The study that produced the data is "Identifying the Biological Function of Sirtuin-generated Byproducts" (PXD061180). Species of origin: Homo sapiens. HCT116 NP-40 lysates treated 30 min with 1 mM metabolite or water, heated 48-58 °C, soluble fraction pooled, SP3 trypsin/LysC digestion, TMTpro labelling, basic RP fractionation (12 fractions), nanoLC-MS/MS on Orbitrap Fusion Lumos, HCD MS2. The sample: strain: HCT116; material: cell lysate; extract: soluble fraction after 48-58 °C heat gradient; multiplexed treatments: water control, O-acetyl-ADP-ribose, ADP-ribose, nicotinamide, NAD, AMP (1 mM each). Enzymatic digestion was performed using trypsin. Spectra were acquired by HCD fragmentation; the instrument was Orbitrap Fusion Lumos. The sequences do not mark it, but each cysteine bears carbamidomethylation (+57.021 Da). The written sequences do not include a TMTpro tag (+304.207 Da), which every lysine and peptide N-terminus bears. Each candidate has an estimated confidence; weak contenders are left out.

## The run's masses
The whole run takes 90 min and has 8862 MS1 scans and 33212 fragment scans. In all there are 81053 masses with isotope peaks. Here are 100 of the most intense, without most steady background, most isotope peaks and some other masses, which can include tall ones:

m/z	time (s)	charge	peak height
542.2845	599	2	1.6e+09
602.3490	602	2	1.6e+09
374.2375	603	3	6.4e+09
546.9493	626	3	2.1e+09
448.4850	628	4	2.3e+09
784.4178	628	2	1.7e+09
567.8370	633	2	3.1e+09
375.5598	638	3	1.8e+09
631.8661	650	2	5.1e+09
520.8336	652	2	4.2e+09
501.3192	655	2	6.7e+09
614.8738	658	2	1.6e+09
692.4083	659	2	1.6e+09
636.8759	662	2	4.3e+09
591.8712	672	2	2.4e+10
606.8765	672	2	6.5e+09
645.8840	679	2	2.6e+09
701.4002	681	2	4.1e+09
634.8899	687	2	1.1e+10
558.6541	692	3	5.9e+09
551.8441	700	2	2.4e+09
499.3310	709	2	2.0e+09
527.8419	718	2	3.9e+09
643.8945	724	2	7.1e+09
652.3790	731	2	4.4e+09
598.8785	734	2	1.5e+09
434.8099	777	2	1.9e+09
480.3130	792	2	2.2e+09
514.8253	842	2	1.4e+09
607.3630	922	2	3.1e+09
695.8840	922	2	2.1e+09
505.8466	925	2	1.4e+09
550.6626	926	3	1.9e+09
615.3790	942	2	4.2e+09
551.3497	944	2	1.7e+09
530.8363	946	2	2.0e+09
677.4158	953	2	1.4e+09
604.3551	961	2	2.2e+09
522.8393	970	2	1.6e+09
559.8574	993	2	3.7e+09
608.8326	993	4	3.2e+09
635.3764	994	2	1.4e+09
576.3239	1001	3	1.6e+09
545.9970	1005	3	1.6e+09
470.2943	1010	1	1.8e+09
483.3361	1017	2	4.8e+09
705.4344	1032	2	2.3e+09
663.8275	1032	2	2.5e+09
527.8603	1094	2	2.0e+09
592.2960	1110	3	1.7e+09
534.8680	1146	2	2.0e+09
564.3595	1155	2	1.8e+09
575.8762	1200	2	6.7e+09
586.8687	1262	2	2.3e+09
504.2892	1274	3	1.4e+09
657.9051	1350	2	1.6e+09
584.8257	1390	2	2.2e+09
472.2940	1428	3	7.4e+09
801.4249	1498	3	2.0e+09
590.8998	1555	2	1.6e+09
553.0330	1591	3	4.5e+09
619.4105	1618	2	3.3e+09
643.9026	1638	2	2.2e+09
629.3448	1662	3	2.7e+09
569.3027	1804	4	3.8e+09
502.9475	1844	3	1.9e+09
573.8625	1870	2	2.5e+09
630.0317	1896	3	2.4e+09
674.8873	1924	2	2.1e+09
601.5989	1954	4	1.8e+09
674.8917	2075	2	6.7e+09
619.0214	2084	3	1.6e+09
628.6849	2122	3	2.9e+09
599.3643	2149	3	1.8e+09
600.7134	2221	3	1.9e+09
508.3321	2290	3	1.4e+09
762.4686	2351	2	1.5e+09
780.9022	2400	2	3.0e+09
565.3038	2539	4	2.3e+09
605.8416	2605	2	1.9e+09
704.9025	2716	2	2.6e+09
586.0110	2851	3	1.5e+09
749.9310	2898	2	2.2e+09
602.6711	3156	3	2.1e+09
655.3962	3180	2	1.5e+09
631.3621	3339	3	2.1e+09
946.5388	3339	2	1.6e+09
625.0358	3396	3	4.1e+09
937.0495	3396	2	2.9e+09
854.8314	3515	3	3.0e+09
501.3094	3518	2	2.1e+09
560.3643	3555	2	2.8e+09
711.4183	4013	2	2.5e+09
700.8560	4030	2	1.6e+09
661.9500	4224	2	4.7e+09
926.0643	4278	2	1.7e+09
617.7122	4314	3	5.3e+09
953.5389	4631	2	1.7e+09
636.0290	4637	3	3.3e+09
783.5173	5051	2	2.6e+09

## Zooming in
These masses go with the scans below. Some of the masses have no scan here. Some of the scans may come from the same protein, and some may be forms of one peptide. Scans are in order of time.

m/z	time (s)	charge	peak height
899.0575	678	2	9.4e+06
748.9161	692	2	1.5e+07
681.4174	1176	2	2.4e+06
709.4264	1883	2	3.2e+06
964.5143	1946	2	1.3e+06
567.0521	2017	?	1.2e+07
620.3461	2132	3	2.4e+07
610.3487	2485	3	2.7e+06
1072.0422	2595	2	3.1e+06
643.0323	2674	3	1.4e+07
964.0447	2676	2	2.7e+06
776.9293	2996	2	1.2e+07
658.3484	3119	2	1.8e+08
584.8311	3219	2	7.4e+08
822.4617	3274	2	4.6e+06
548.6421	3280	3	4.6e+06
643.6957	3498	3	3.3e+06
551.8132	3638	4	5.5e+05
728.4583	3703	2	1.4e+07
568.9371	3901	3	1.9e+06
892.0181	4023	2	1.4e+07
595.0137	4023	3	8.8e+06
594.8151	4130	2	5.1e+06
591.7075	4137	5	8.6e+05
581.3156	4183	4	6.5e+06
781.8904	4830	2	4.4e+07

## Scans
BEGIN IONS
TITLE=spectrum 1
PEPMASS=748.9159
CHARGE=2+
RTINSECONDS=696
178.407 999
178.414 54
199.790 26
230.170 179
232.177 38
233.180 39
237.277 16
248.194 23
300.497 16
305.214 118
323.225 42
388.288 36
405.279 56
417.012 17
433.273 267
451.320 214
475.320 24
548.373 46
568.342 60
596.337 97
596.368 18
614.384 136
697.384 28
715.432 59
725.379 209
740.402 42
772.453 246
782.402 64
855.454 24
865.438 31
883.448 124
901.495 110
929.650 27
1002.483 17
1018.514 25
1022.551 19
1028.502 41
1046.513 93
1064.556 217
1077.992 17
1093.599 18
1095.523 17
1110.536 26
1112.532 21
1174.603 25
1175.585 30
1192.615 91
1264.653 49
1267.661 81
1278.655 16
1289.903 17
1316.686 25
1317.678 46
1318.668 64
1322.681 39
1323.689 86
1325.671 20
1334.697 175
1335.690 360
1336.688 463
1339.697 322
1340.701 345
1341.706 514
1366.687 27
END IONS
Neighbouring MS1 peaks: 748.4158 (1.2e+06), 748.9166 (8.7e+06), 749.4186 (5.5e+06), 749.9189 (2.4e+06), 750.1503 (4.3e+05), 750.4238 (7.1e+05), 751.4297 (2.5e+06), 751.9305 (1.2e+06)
Sequences that fit:
1. QYEGTYK	near certain, 99%
Protein: Glucose-6-phosphate 1-dehydrogenase (G6PD, P11413)
Peak assignments:
  451.320 y1
  614.384 y2
  715.432 y3
  772.453 y4
  901.495 y5
  1064.556 y6
  433.273 b1
  596.337 b2
  725.379 b3
  782.402 b4
  883.448 b5
  1046.513 b6
  865.438 b5-H2O
  1028.502 b6-H2O
  405.279 a1
  568.342 a2
  697.384 a3
  855.454 a5
  1018.514 a6
  740.402 prec-NH3++
  305.214 cleaved tag

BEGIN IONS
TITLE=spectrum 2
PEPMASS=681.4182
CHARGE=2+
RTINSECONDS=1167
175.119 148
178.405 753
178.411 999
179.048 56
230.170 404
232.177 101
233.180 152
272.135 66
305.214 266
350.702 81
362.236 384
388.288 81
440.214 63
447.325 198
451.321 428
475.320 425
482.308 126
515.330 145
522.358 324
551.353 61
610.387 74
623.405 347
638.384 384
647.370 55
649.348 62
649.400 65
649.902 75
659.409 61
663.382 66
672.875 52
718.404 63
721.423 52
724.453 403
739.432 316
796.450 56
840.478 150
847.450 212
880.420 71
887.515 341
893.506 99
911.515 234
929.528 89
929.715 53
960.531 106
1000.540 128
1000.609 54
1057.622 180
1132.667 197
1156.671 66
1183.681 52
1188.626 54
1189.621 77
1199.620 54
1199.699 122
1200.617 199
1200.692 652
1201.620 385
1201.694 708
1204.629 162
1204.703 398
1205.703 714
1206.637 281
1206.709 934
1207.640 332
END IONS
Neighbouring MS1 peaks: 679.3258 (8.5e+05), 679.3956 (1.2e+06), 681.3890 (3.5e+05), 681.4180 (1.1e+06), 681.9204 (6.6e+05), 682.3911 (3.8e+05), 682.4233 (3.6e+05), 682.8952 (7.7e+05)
Sequences that fit:
1. GLYTTAK	near certain, 99%
Protein: SAGA-associated factor 29 (SGF29, Q96ES7)
Peak assignments:
  451.321 y1
  522.358 y2
  623.405 y3
  724.453 y4
  887.515 y5
  1000.609 y6
  362.236 b1
  475.320 b2
  638.384 b3
  739.432 b4
  840.478 b5
  911.515 b6
  721.423 b4-H2O
  893.506 b6-H2O
  447.325 a2
  610.387 a3
  305.214 cleaved tag

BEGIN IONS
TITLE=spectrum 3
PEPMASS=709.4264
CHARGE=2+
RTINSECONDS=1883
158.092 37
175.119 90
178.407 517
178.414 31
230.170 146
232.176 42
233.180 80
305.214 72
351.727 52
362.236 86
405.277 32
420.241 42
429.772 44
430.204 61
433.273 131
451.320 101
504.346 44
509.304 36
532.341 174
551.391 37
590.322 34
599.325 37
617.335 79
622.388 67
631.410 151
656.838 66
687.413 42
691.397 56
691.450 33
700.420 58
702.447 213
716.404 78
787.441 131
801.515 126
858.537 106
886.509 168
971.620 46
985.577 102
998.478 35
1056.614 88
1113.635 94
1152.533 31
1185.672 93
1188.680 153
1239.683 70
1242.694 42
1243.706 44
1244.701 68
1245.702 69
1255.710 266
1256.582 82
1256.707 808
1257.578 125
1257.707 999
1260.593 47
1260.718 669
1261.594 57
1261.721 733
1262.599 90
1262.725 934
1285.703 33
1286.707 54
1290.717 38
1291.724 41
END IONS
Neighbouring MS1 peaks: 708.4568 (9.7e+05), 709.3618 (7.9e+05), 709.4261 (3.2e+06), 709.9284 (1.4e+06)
Sequences that fit:
1. GAVVAVGLNTGR	near certain, 99%
Protein: Echinoderm microtubule-associated protein-like 3 (EML3, Q32P44)
Peak assignments:
  175.119 y1
  617.335 y6
  716.404 y7
  787.441 y8
  886.509 y9
  985.577 y10
  1056.614 y11
  362.236 b1
  433.273 b2
  532.341 b3
  631.410 b4
  702.447 b5
  801.515 b6
  858.537 b7
  971.620 b8
  158.092 y1-NH3
  430.204 y4-NH3
  599.325 y6-H2O
  405.277 a2
  504.346 a3
  700.420 prec-H2O++
  305.214 cleaved tag

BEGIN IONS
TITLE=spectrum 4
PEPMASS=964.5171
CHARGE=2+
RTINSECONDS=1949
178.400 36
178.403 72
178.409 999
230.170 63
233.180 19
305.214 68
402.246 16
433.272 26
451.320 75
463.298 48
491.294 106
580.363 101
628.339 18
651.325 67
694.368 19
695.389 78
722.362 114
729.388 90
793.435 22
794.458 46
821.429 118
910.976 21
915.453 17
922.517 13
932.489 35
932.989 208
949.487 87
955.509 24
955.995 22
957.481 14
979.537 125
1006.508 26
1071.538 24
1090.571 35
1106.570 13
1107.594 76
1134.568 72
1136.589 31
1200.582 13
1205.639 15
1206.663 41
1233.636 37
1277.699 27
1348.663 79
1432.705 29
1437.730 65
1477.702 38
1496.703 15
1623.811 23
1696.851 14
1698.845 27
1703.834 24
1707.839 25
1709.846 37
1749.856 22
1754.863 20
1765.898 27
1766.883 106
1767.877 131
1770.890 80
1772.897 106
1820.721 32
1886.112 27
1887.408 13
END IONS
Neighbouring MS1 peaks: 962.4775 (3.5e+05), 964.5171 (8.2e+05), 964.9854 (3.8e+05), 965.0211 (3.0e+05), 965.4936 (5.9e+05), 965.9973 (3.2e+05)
Sequences that fit:
1. WCAVQGQVDEK	near certain, 99%
Protein: UL16-binding protein 2 (ULBP2, Q9BZM5) (or a close relative)
Peak assignments:
  451.320 y1
  580.363 y2
  695.389 y3
  794.458 y4
  922.517 y5
  979.537 y6
  1107.594 y7
  1206.663 y8
  1277.699 y9
  1437.730 y10
  491.294 b1
  651.325 b2
  722.362 b3
  821.429 b4
  949.487 b5
  1006.508 b6
  1134.568 b7
  1233.636 b8
  1348.663 b9
  1477.702 b10
  1090.571 y7-NH3
  463.298 a1
  694.368 a3
  793.435 a4
  1106.570 a7
  1205.639 a8
  955.509 prec-H2O++
  955.995 prec-NH3++
  305.214 cleaved tag

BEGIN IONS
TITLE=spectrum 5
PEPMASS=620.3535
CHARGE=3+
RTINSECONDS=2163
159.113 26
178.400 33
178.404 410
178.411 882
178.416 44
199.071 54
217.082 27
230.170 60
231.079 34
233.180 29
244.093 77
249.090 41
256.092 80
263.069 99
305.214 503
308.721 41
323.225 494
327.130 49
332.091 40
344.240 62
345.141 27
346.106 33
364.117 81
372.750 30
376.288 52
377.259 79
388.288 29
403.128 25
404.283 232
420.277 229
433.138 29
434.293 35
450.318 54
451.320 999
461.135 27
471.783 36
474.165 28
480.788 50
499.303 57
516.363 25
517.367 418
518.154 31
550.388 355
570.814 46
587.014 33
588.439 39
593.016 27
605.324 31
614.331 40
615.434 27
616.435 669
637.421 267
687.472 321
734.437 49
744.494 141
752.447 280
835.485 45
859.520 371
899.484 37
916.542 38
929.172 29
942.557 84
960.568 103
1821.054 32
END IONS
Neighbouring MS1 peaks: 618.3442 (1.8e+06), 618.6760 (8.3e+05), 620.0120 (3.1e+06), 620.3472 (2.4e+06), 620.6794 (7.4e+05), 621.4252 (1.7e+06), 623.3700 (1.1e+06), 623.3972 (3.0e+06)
Sequences that fit:
1. VLVAGDTM[Oxidation]DSVK	near certain, 99%
Protein: AP-2 complex subunit alpha-2 (AP2A2, O94973)
Peak assignments:
  451.320 y1
  550.388 y2
  637.421 y3
  752.447 y4
  899.484 y5
  404.283 b1
  517.367 b2
  616.435 b3
  687.472 b4
  744.494 b5
  859.520 b6
  960.568 b7
  434.293 y1-NH3
  734.437 y4-H2O
  835.485 y5-CH4SO
  942.557 b7-H2O
  376.288 a1
  588.439 a3
  199.071 int DT-H2O
  217.082 int DT
  231.079 int TM[Oxidation]-H2O
  244.093 int AGD
  249.090 int TM[Oxidation]
  263.069 int M[Oxidation]D
  345.141 int AGDT
  346.106 int DTM[Oxidation]-H2O
  364.117 int DTM[Oxidation]
  305.214 cleaved tag

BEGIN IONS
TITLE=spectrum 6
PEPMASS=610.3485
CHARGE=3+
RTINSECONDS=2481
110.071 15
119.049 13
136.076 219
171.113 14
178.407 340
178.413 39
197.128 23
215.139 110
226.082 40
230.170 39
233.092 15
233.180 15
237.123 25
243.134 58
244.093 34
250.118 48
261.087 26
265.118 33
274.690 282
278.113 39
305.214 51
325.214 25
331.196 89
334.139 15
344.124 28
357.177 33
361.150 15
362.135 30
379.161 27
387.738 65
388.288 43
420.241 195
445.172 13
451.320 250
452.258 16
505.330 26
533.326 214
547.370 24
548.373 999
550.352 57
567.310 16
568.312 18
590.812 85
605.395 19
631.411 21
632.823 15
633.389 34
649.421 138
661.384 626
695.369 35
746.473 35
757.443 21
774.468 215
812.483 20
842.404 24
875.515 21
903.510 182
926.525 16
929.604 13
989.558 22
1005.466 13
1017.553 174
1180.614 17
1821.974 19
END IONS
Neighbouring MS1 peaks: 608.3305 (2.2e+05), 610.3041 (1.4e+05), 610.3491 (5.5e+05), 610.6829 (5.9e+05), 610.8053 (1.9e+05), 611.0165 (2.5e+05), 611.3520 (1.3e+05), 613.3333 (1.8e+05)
Sequences that fit:
1. DIQLENYTPK	near certain, 99%
Protein: UL16-binding protein 2 (ULBP2, Q9BZM5) (or a close relative)
Peak assignments:
  451.320 y1
  548.373 y2
  274.690 y2++
  649.421 y3
  325.214 y3++
  812.483 y4
  926.525 y5
  420.241 b1
  533.326 b2
  661.384 b3
  774.468 b4
  903.510 b5
  1017.553 b6
  1180.614 b7
  631.411 y3-H2O
  757.443 b4-NH3
  505.330 a2
  633.389 a3
  746.473 a4
  875.515 a5
  989.558 a6
  215.139 int LE-CO
  226.082 int EN-H2O
  237.123 int YT-CO
  243.134 int LE
  244.093 int EN
  250.118 int NY-CO
  265.118 int YT
  278.113 int NY
  357.177 int LEN
  361.150 int NYT-H2O
  379.161 int NYT
  136.076 immonium Y
  305.214 cleaved tag

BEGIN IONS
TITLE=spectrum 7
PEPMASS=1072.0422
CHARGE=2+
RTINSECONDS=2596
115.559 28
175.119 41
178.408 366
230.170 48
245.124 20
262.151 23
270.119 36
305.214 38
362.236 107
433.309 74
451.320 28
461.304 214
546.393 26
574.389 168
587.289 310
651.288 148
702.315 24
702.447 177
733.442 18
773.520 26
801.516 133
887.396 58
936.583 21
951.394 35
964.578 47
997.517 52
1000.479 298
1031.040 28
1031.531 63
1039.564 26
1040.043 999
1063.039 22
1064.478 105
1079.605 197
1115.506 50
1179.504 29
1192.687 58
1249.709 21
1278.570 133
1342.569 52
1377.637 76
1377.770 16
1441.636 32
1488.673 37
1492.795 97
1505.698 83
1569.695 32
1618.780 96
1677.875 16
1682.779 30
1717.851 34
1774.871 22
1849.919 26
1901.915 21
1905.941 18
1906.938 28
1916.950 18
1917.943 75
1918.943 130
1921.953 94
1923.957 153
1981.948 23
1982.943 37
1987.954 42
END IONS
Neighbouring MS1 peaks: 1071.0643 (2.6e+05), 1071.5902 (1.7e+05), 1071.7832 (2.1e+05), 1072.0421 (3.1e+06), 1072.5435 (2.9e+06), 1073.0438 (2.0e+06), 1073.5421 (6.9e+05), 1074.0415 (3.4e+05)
Sequences that fit:
1. GVIQVYDLGQDGQGM[Oxidation]SR	near certain, 99%
Protein: Nuclear pore complex protein Nup155 (NUP155, O75694)
Peak assignments:
  175.119 y1
  262.151 y2
  651.288 y6
  951.394 y9
  1064.478 y10
  1179.504 y11
  1342.569 y12
  1441.636 y13
  1569.695 y14
  1682.779 y15
  362.236 b1
  461.304 b2
  574.389 b3
  702.447 b4
  801.516 b5
  964.578 b6
  1079.605 b7
  1192.687 b8
  1249.709 b9
  1377.770 b10
  1492.795 b11
  1677.875 b13
  245.124 y2-NH3
  587.289 y6-CH4SO
  702.315 y7-CH4SO
  887.396 y9-CH4SO
  1000.479 y10-CH4SO
  1115.506 y11-CH4SO
  1278.570 y12-CH4SO
  1377.637 y13-CH4SO
  1505.698 y14-CH4SO
  1618.780 y15-CH4SO
  1717.851 y16-CH4SO
  433.309 a2
  546.393 a3
  773.520 a5
  936.583 a6
  1040.043 prec-CH4SO++
  1063.039 prec-H2O++
  305.214 cleaved tag

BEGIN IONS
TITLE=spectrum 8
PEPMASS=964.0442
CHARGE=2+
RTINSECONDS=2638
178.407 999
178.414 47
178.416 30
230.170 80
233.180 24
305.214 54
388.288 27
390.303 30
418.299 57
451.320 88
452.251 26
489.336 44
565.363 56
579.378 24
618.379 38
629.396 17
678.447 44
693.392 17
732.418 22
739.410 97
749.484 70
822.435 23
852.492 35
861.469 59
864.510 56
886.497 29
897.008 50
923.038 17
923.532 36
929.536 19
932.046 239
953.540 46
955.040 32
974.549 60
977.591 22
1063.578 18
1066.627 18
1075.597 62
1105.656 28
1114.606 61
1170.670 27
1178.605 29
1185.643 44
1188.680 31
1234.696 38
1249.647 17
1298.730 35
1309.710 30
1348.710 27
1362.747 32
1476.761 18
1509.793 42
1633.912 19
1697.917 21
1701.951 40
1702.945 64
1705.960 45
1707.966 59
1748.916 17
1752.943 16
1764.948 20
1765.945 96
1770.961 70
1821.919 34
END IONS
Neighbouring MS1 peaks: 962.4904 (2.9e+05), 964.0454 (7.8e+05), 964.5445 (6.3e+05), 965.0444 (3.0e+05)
Sequences that fit:
1. LAENEITLCQK	near certain, 99%
Protein: Peptide chain release factor 1-like, mitochondrial (MTRF1L, Q9UGC7)
Peak assignments:
  451.320 y1
  579.378 y2
  739.410 y3
  852.492 y4
  953.540 y5
  1066.627 y6
  1309.710 y8
  1509.793 y10
  418.299 b1
  489.336 b2
  618.379 b3
  732.418 b4
  861.469 b5
  974.549 b6
  1075.597 b7
  1188.680 b8
  1348.710 b9
  1476.761 b10
  1170.670 b8-H2O
  390.303 a1
  955.040 prec-H2O++
  305.214 cleaved tag

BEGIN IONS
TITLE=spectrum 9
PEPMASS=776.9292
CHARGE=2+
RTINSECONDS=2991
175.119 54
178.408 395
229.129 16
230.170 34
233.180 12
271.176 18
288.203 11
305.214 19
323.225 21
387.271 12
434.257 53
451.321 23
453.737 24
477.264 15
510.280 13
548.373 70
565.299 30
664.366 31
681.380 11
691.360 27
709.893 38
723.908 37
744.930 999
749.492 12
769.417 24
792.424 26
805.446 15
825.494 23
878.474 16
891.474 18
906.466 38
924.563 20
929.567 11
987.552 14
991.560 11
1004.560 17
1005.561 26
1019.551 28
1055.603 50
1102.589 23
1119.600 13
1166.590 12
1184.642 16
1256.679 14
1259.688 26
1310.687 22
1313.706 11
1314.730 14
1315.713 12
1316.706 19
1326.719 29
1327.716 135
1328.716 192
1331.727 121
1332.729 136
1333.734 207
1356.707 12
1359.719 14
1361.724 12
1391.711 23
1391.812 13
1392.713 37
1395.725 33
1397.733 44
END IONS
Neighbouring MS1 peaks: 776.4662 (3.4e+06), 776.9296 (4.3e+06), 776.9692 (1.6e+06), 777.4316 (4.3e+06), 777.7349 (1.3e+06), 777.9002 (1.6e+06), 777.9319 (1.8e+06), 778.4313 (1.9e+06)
Sequences that fit:
1. EMVQNLM[Oxidation]VLR	very likely, 90%
Protein: Glucose-6-phosphate 1-dehydrogenase (G6PD, P11413)
Peak assignments:
  175.119 y1
  288.203 y2
  387.271 y3
  1119.600 y9
  434.257 b1
  565.299 b2
  664.366 b3
  792.424 b4
  906.466 b5
  1019.551 b6
  1166.590 b7
  271.176 y2-NH3
  825.494 y7-CH4SO
  924.563 y8-CH4SO
  1055.603 y9-CH4SO
  1102.589 b7-CH4SO
  1361.724 b9-NH3
  878.474 a5
  991.560 a6
  744.930 prec-CH4SO++
  305.214 cleaved tag

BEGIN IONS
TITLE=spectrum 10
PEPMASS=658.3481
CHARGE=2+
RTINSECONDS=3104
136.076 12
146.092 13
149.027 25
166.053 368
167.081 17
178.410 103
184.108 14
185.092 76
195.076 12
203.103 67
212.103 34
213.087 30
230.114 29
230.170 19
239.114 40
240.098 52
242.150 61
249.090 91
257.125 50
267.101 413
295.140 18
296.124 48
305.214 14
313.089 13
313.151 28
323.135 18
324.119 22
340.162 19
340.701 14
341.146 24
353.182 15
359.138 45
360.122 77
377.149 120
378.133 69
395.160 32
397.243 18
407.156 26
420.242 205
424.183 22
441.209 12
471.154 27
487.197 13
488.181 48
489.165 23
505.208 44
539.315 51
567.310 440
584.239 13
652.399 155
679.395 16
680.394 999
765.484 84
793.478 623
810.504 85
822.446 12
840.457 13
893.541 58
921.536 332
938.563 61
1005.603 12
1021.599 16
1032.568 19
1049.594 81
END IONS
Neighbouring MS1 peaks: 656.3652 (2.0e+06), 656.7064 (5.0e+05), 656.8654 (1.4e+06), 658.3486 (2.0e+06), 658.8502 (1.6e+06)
Sequences that fit:
1. DFLLQQTM[Oxidation]	near certain, 99%
Protein: Lactoylglutathione lyase (GLO1, Q04760)
Peak assignments:
  166.053 y1
  267.101 y2
  395.160 y3
  420.242 b1
  567.310 b2
  680.394 b3
  793.478 b4
  921.536 b5
  1049.594 b6
  203.103 y2-CH4SO
  249.090 y2-H2O
  377.149 y3-H2O
  378.133 y3-NH3
  505.208 y4-H2O
  1032.568 b6-NH3
  539.315 a2
  652.399 a3
  765.484 a4
  893.541 a5
  1021.599 a6
  212.103 int QT-H2O
  230.114 int QT
  242.150 int LQ
  257.125 int QQ
  305.214 cleaved tag

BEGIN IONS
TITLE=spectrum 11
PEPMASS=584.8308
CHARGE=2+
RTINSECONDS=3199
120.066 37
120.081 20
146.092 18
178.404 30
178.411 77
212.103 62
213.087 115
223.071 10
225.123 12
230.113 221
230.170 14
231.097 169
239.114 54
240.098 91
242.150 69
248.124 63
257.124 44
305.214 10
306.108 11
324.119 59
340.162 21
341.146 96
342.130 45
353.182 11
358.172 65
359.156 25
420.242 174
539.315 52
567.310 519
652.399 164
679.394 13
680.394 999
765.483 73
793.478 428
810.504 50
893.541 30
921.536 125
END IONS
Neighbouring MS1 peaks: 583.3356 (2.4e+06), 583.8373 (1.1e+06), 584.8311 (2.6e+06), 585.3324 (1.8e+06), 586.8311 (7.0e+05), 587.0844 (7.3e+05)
Relative to scan 10, the neutral mass is about 147.03 Da lighter. Recurring here: that scan's b1, b2, b3, b4 and b5. Shifted by that mass: scan 10's y2 to 120.066 (y1 here), y3 to 248.124 (y2 here).
Sequences that fit:
1. DFLLQQT	near certain, 99%
Protein: Lactoylglutathione lyase (GLO1, Q04760)
Peak assignments:
  120.066 y1
  248.124 y2
  420.242 b1
  567.310 b2
  680.394 b3
  793.478 b4
  921.536 b5
  230.113 y2-H2O
  231.097 y2-NH3
  358.172 y3-H2O
  359.156 y3-NH3
  539.315 a2
  652.399 a3
  765.483 a4
  893.541 a5
  242.150 int LQ
  257.124 int QQ
  120.081 immonium F
  305.214 cleaved tag

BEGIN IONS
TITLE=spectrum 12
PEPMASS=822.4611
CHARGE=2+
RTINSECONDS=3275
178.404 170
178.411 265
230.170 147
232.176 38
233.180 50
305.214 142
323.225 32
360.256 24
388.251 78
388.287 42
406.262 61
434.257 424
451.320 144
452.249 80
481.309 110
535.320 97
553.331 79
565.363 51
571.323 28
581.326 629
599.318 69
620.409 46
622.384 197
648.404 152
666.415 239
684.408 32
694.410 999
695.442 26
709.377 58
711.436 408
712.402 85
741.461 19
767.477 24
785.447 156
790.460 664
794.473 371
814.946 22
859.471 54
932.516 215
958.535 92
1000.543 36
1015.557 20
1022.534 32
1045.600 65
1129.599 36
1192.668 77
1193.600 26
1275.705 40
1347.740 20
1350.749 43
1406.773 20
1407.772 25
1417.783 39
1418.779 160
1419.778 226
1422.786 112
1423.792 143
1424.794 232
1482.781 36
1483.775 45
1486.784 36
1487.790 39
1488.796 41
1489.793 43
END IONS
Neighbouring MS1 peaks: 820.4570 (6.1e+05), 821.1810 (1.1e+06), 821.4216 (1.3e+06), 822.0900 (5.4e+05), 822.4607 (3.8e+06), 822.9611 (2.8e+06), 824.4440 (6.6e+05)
Sequences that fit:
1. M[Oxidation]FIFYGNK	near certain, 99%
Protein: AP-2 complex subunit alpha-2 (AP2A2, O94973)
Peak assignments:
  451.320 y1
  565.363 y2
  622.384 y3
  785.447 y4
  932.516 y5
  1045.600 y6
  1192.668 y7
  452.249 b1
  599.318 b2
  712.402 b3
  859.471 b4
  1022.534 b5
  1193.600 b7
  535.320 b2-CH4SO
  648.404 b3-CH4SO
  958.535 b5-CH4SO
  1015.557 b6-CH4SO
  1129.599 b7-CH4SO
  571.323 a2
  684.408 a3
  790.460 prec-CH4SO++
  305.214 cleaved tag

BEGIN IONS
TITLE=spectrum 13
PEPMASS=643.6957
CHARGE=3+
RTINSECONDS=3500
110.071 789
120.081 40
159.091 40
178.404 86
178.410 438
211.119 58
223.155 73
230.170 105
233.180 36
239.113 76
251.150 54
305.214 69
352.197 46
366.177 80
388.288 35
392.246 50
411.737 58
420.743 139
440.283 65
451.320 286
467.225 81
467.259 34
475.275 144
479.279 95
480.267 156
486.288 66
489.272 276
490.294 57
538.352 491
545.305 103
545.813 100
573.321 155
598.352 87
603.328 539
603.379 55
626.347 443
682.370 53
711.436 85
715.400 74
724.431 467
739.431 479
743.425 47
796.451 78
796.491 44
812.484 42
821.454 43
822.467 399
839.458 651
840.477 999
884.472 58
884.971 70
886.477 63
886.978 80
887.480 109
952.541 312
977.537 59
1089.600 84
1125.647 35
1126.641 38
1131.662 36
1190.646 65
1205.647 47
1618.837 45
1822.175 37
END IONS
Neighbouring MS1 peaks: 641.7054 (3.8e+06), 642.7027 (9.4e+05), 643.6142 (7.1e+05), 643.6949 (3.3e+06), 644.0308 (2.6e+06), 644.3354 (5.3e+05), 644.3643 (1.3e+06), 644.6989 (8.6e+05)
Sequences that fit:
1. SSFITHLDWSK	near certain, 99%
Protein: Echinoderm microtubule-associated protein-like 3 (EML3, Q32P44)
Peak assignments:
  451.320 y1
  538.352 y2
  724.431 y3
  839.458 y4
  952.541 y5
  1089.600 y6
  545.305 y6++
  1190.646 y7
  392.246 b1
  479.279 b2
  626.347 b3
  739.431 b4
  840.477 b5
  977.537 b6
  489.272 b6++
  545.813 b7++
  1205.647 b8
  603.328 b8++
  821.454 y4-H2O
  822.467 b5-H2O
  480.267 b6-H2O++
  598.352 a3
  711.436 a4
  812.484 a5
  211.119 int TH-CO
  223.155 int HL-CO
  239.113 int TH
  251.150 int HL
  352.197 int ITH
  366.177 int HLD
  467.225 int THLD
  110.071 immonium H
  120.081 immonium F
  159.091 immonium W
  305.214 cleaved tag

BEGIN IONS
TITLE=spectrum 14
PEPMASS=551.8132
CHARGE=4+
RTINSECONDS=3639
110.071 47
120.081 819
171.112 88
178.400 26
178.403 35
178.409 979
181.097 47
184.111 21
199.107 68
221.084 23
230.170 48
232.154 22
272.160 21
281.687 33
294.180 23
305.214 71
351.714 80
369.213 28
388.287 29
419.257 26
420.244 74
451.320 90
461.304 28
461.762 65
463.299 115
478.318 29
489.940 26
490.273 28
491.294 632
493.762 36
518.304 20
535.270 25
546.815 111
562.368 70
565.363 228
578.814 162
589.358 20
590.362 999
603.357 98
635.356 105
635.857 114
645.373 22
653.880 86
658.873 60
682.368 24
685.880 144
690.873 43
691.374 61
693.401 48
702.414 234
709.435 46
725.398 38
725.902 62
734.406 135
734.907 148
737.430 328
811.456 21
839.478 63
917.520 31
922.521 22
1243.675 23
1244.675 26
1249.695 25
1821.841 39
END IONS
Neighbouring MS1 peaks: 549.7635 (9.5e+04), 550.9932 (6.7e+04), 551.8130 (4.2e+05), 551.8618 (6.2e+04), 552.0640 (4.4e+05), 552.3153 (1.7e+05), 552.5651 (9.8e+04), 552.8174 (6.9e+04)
Sequences that fit:
1. WVFPTLGIM[Oxidation]HHNK	near certain, 99%
Protein: Elongation factor 1-gamma (EEF1G, P26641)
Peak assignments:
  451.320 y1
  565.363 y2
  702.414 y3
  351.714 y3++
  839.478 y4
  420.244 y4++
  493.762 y5++
  578.814 y7++
  635.356 y8++
  685.880 y9++
  734.406 y10++
  489.940 y10+++
  491.294 b1
  590.362 b2
  737.430 b3
  922.521 y5-CH4SO
  461.762 y5-CH4SO++
  546.815 y7-CH4SO++
  603.357 y8-CH4SO++
  653.880 y9-CH4SO++
  725.398 y10-H2O++
  917.520 b5-H2O
  463.299 a1
  562.368 a2
  709.435 a3
  171.112 int LG
  181.097 int PT-H2O
  199.107 int PT
  272.160 int TLG
  369.213 int PTLG
  110.071 immonium H
  120.081 immonium F
  305.214 cleaved tag
  490.273 y10+++ isotope
  635.857 y8++ isotope
  725.902 y10-H2O++ isotope
  734.907 y10++ isotope

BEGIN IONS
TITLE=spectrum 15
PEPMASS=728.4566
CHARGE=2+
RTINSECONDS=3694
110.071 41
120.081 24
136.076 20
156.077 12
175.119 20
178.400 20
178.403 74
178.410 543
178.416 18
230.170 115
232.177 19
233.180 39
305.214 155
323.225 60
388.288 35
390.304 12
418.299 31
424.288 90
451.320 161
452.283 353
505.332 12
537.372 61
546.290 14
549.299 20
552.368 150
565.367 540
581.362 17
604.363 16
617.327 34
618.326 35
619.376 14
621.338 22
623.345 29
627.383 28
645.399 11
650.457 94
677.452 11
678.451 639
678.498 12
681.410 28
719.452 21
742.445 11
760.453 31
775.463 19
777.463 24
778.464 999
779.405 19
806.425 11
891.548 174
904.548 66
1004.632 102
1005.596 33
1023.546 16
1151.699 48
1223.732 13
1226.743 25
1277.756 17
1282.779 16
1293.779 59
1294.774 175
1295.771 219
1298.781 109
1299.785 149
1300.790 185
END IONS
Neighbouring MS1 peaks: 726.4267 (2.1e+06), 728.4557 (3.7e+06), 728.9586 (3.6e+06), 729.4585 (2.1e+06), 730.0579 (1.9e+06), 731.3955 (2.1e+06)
Sequences that fit:
1. FLLPETK	near certain, 99%
Protein: Soluble calcium-activated nucleotidase 1 (CANT1, Q8WVQ1) (or a close relative)
Peak assignments:
  451.320 y1
  552.368 y2
  681.410 y3
  778.464 y4
  891.548 y5
  1004.632 y6
  452.283 b1
  565.367 b2
  678.451 b3
  904.548 b5
  1005.596 b6
  760.453 y4-H2O
  424.288 a1
  537.372 a2
  650.457 a3
  719.452 prec-H2O++
  120.081 immonium F
  305.214 cleaved tag

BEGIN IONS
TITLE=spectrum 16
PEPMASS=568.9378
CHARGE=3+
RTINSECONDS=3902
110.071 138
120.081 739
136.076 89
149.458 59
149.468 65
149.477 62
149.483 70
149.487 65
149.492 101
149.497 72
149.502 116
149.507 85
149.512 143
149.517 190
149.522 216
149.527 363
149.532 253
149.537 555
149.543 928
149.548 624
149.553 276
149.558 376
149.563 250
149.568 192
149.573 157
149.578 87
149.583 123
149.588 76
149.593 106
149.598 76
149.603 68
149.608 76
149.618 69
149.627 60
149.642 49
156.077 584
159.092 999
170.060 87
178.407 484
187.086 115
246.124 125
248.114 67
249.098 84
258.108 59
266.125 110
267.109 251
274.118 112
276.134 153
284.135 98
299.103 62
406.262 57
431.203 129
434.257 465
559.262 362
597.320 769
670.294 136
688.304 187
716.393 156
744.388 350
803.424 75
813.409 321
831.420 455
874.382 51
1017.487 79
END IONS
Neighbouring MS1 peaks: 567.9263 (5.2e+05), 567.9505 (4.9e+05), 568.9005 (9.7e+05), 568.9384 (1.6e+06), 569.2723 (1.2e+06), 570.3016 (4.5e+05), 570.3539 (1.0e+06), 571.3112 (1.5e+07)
Sequences that fit:
1. EYFSWEGAFQH	near certain, 99%
Protein: Elongation factor 1-gamma (EEF1G, P26641)
Peak assignments:
  156.077 y1
  284.135 y2
  431.203 y3
  559.262 y5
  688.304 y6
  874.382 y7
  434.257 b1
  597.320 b2
  744.388 b3
  831.420 b4
  266.125 y2-H2O
  267.109 y2-NH3
  670.294 y6-H2O
  813.409 b4-H2O
  406.262 a1
  716.393 a3
  803.424 a4
  246.124 int SW-CO
  258.108 int EGA
  274.118 int SW
  276.134 int FQ
  110.071 immonium H
  120.081 immonium F
  136.076 immonium Y
  159.092 immonium W

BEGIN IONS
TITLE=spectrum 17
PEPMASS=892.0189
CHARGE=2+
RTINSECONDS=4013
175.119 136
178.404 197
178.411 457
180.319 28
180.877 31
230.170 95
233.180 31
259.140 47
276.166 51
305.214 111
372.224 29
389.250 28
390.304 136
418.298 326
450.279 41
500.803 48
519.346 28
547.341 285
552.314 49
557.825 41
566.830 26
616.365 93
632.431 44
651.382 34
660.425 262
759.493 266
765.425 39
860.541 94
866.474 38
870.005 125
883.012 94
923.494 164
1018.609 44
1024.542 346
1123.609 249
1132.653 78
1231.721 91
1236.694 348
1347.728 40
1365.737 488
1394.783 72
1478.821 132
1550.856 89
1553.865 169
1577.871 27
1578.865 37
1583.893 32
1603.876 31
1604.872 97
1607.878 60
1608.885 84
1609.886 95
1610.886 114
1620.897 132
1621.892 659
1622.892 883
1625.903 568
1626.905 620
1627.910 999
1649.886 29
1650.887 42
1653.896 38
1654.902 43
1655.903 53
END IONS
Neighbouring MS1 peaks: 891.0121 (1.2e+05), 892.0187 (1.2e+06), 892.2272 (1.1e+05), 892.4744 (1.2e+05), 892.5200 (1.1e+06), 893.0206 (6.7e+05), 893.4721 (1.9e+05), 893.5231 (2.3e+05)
Sequences that fit:
1. LELVTGTNVYITR	near certain, 99%
Protein: Nucleus accumbens-associated protein 1 (NACC1, Q96RE7)
Peak assignments:
  175.119 y1
  276.166 y2
  389.250 y3
  552.314 y4
  651.382 y5
  765.425 y6
  866.474 y7
  923.494 y8
  1024.542 y9
  1123.609 y10
  1236.694 y11
  1365.737 y12
  418.298 b1
  547.341 b2
  660.425 b3
  759.493 b4
  860.541 b5
  1018.609 b7
  1132.653 b8
  1231.721 b9
  1394.783 b10
  259.140 y2-NH3
  372.224 y3-NH3
  1347.728 y12-H2O
  390.304 a1
  519.346 a2
  632.431 a3
  883.012 prec-H2O++
  305.214 cleaved tag

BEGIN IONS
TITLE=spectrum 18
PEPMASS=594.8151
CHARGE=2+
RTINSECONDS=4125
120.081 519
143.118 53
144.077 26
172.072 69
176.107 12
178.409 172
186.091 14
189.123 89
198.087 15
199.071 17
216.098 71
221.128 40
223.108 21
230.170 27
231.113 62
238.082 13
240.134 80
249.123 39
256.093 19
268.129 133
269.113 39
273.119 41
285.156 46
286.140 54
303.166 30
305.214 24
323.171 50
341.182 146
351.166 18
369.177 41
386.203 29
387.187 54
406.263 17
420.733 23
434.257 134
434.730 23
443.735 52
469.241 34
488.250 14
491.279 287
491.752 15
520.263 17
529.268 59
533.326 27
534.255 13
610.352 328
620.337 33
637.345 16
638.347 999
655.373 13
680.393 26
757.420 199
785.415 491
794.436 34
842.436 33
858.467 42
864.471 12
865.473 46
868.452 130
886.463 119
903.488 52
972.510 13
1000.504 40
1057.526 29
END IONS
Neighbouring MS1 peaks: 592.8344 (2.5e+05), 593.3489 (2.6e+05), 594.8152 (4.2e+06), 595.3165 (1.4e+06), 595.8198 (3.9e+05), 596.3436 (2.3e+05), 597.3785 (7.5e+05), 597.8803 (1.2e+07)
Sequences that fit:
1. EGFFTNGL	near certain, 99%
Protein: Profilin-2 (PFN2, P35080)
Peak assignments:
  189.123 y2
  303.166 y3
  434.257 b1
  491.279 b2
  638.347 b3
  785.415 b4
  886.463 b5
  1000.504 b6
  1057.526 b7
  285.156 y3-H2O
  286.140 y3-NH3
  386.203 y4-H2O
  387.187 y4-NH3
  534.255 y5-NH3
  620.337 b3-H2O
  868.452 b5-H2O
  406.263 a1
  610.352 a3
  757.420 a4
  858.467 a5
  972.510 a6
  144.077 int NG-CO
  172.072 int NG
  198.087 int TN-H2O
  216.098 int TN
  221.128 int FT-CO
  231.113 int FT-H2O
  249.123 int FT
  273.119 int TNG
  120.081 immonium F
  305.214 cleaved tag

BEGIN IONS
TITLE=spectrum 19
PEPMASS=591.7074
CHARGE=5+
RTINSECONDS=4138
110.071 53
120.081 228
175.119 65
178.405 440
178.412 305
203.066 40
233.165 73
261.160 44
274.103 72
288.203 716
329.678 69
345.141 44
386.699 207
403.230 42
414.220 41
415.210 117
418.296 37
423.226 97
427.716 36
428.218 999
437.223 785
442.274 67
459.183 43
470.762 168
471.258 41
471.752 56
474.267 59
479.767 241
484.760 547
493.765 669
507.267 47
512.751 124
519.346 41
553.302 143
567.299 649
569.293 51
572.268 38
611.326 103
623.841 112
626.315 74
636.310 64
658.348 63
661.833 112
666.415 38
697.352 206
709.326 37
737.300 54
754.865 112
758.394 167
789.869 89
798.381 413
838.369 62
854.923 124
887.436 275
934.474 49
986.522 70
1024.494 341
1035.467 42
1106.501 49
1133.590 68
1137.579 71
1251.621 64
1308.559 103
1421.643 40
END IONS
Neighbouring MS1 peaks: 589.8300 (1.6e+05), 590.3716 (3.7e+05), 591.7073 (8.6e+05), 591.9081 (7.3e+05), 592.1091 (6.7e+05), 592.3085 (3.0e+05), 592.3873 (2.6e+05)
Sequences that fit:
1. HSENTLFIISDAANLHEFHADLR	near certain, 99%
Protein: Nischarin (NISCH, Q9Y2I1)
Peak assignments:
  175.119 y1
  288.203 y2
  403.230 y3
  474.267 y4
  611.326 y5
  758.394 y6
  887.436 y7
  1024.494 y8
  512.751 y8++
  1137.579 y9
  569.293 y9++
  1251.621 y10
  626.315 y10++
  661.833 y11++
  697.352 y12++
  754.865 y13++
  798.381 y14++
  854.923 y15++
  442.274 b1
  658.348 b3
  329.678 b3++
  386.699 b4++
  437.223 b5++
  986.522 b6
  493.765 b6++
  1133.590 b7
  567.299 b7++
  623.841 b8++
  789.869 y14-NH3++
  428.218 b5-H2O++
  484.760 b6-H2O++
  203.066 int SD
  233.165 int LF-CO
  261.160 int LF
  274.103 int SDA
  345.141 int ENT
  110.071 immonium H
  120.081 immonium F

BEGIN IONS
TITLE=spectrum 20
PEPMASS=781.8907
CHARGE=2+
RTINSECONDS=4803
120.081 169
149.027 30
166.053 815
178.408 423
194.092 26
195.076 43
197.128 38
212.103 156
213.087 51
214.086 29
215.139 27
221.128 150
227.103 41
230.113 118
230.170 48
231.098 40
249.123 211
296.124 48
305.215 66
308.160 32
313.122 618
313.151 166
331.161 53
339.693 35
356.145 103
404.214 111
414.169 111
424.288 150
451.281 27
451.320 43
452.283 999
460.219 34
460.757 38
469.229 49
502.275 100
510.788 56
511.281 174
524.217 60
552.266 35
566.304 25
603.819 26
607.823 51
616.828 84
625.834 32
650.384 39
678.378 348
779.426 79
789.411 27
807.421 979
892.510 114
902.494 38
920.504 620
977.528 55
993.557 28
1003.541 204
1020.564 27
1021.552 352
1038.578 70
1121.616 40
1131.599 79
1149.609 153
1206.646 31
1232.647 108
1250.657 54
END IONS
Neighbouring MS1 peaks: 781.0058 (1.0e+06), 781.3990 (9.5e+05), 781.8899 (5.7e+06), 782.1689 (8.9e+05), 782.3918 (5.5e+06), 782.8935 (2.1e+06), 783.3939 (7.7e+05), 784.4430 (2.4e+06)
Sequences that fit:
1. FPEELTQTFM[Oxidation]	near certain, 99%
Protein: Elongation factor 1-gamma (EEF1G, P26641)
Peak assignments:
  166.053 y1
  313.122 y2
  414.169 y3
  452.283 b1
  678.378 b3
  807.421 b4
  920.504 b5
  1021.552 b6
  1149.609 b7
  1250.657 b8
  249.123 y2-CH4SO
  524.217 y4-H2O
  789.411 b4-H2O
  902.494 b5-H2O
  1003.541 b6-H2O
  1131.599 b7-H2O
  1232.647 b8-H2O
  424.288 a1
  650.384 a3
  779.426 a4
  892.510 a5
  993.557 a6
  1121.616 a7
  197.128 int LT-H2O
  212.103 int TQ-H2O
  215.139 int LT
  227.103 int PE
  230.113 int TQ
  313.151 int TQT-H2O
  331.161 int TQT
  356.145 int PEE
  469.229 int PEEL
  120.081 immonium F
  305.215 cleaved tag

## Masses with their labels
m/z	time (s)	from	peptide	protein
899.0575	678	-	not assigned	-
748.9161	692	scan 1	QYEGTYK	G6PD
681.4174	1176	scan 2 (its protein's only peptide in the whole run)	GLYTTAK	SGF29 (rests on one peptide)
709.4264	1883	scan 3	GAVVAVGLNTGR	EML3
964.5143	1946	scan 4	WCAVQGQVDEK	ULBP2 (or a close relative)
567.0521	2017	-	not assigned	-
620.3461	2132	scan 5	VLVAGDTM[Oxidation]DSVK	AP2A2
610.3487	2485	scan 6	DIQLENYTPK	ULBP2 (or a close relative)
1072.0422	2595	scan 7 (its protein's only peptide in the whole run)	GVIQVYDLGQDGQGM[Oxidation]SR	NUP155 (rests on one peptide)
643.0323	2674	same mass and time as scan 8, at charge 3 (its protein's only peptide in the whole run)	LAENEITLCQK	MTRF1L (rests on one peptide)
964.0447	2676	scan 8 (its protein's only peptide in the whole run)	LAENEITLCQK	MTRF1L (rests on one peptide)
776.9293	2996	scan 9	EMVQNLM[Oxidation]VLR	G6PD
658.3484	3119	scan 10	DFLLQQTM[Oxidation]	GLO1
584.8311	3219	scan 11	DFLLQQT	GLO1
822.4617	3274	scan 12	M[Oxidation]FIFYGNK	AP2A2
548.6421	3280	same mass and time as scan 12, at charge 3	M[Oxidation]FIFYGNK	AP2A2
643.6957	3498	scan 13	SSFITHLDWSK	EML3
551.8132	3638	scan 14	WVFPTLGIM[Oxidation]HHNK	EEF1G
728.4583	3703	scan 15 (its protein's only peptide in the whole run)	FLLPETK	CANT1 (or a close relative) (rests on one peptide)
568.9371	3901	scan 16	EYFSWEGAFQH	EEF1G
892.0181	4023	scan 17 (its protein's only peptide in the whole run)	LELVTGTNVYITR	NACC1 (rests on one peptide)
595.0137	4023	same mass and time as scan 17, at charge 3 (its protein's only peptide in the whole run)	LELVTGTNVYITR	NACC1 (rests on one peptide)
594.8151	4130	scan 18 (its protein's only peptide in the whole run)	EGFFTNGL	PFN2 (rests on one peptide)
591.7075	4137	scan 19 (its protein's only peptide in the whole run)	HSENTLFIISDAANLHEFHADLR	NISCH (rests on one peptide)
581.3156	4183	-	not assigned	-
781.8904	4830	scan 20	FPEELTQTFM[Oxidation]	EEF1G

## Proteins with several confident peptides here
- Scans 1 and 9: 2 peptides of Glucose-6-phosphate 1-dehydrogenase (G6PD, P11413). These scans cover residues 206-215 and 502-508 of its 515 residues.
- Scans 3 and 13: 2 peptides of Echinoderm microtubule-associated protein-like 3 (EML3, Q32P44). These scans cover residues 650-661 and 726-736 of its 896 residues.
- Scans 4 and 6: 2 peptides of UL16-binding protein 2 (ULBP2, Q9BZM5). These scans cover residues 49-59 and 107-116 of its 246 residues. Each could also come from a close relative.
- Scans 5 and 12: 2 peptides of AP-2 complex subunit alpha-2 (AP2A2, O94973). These scans cover residues 154-165 and 738-745 of its 939 residues.
- Scans 10 and 11: 2 peptides of Lactoylglutathione lyase (GLO1, Q04760). These scans cover residues 29-36 of its 184 residues.
- Scans 14, 16 and 20: 3 peptides of Elongation factor 1-gamma (EEF1G, P26641). These scans cover residues 113-125, 328-337 and 415-425 of its 437 residues.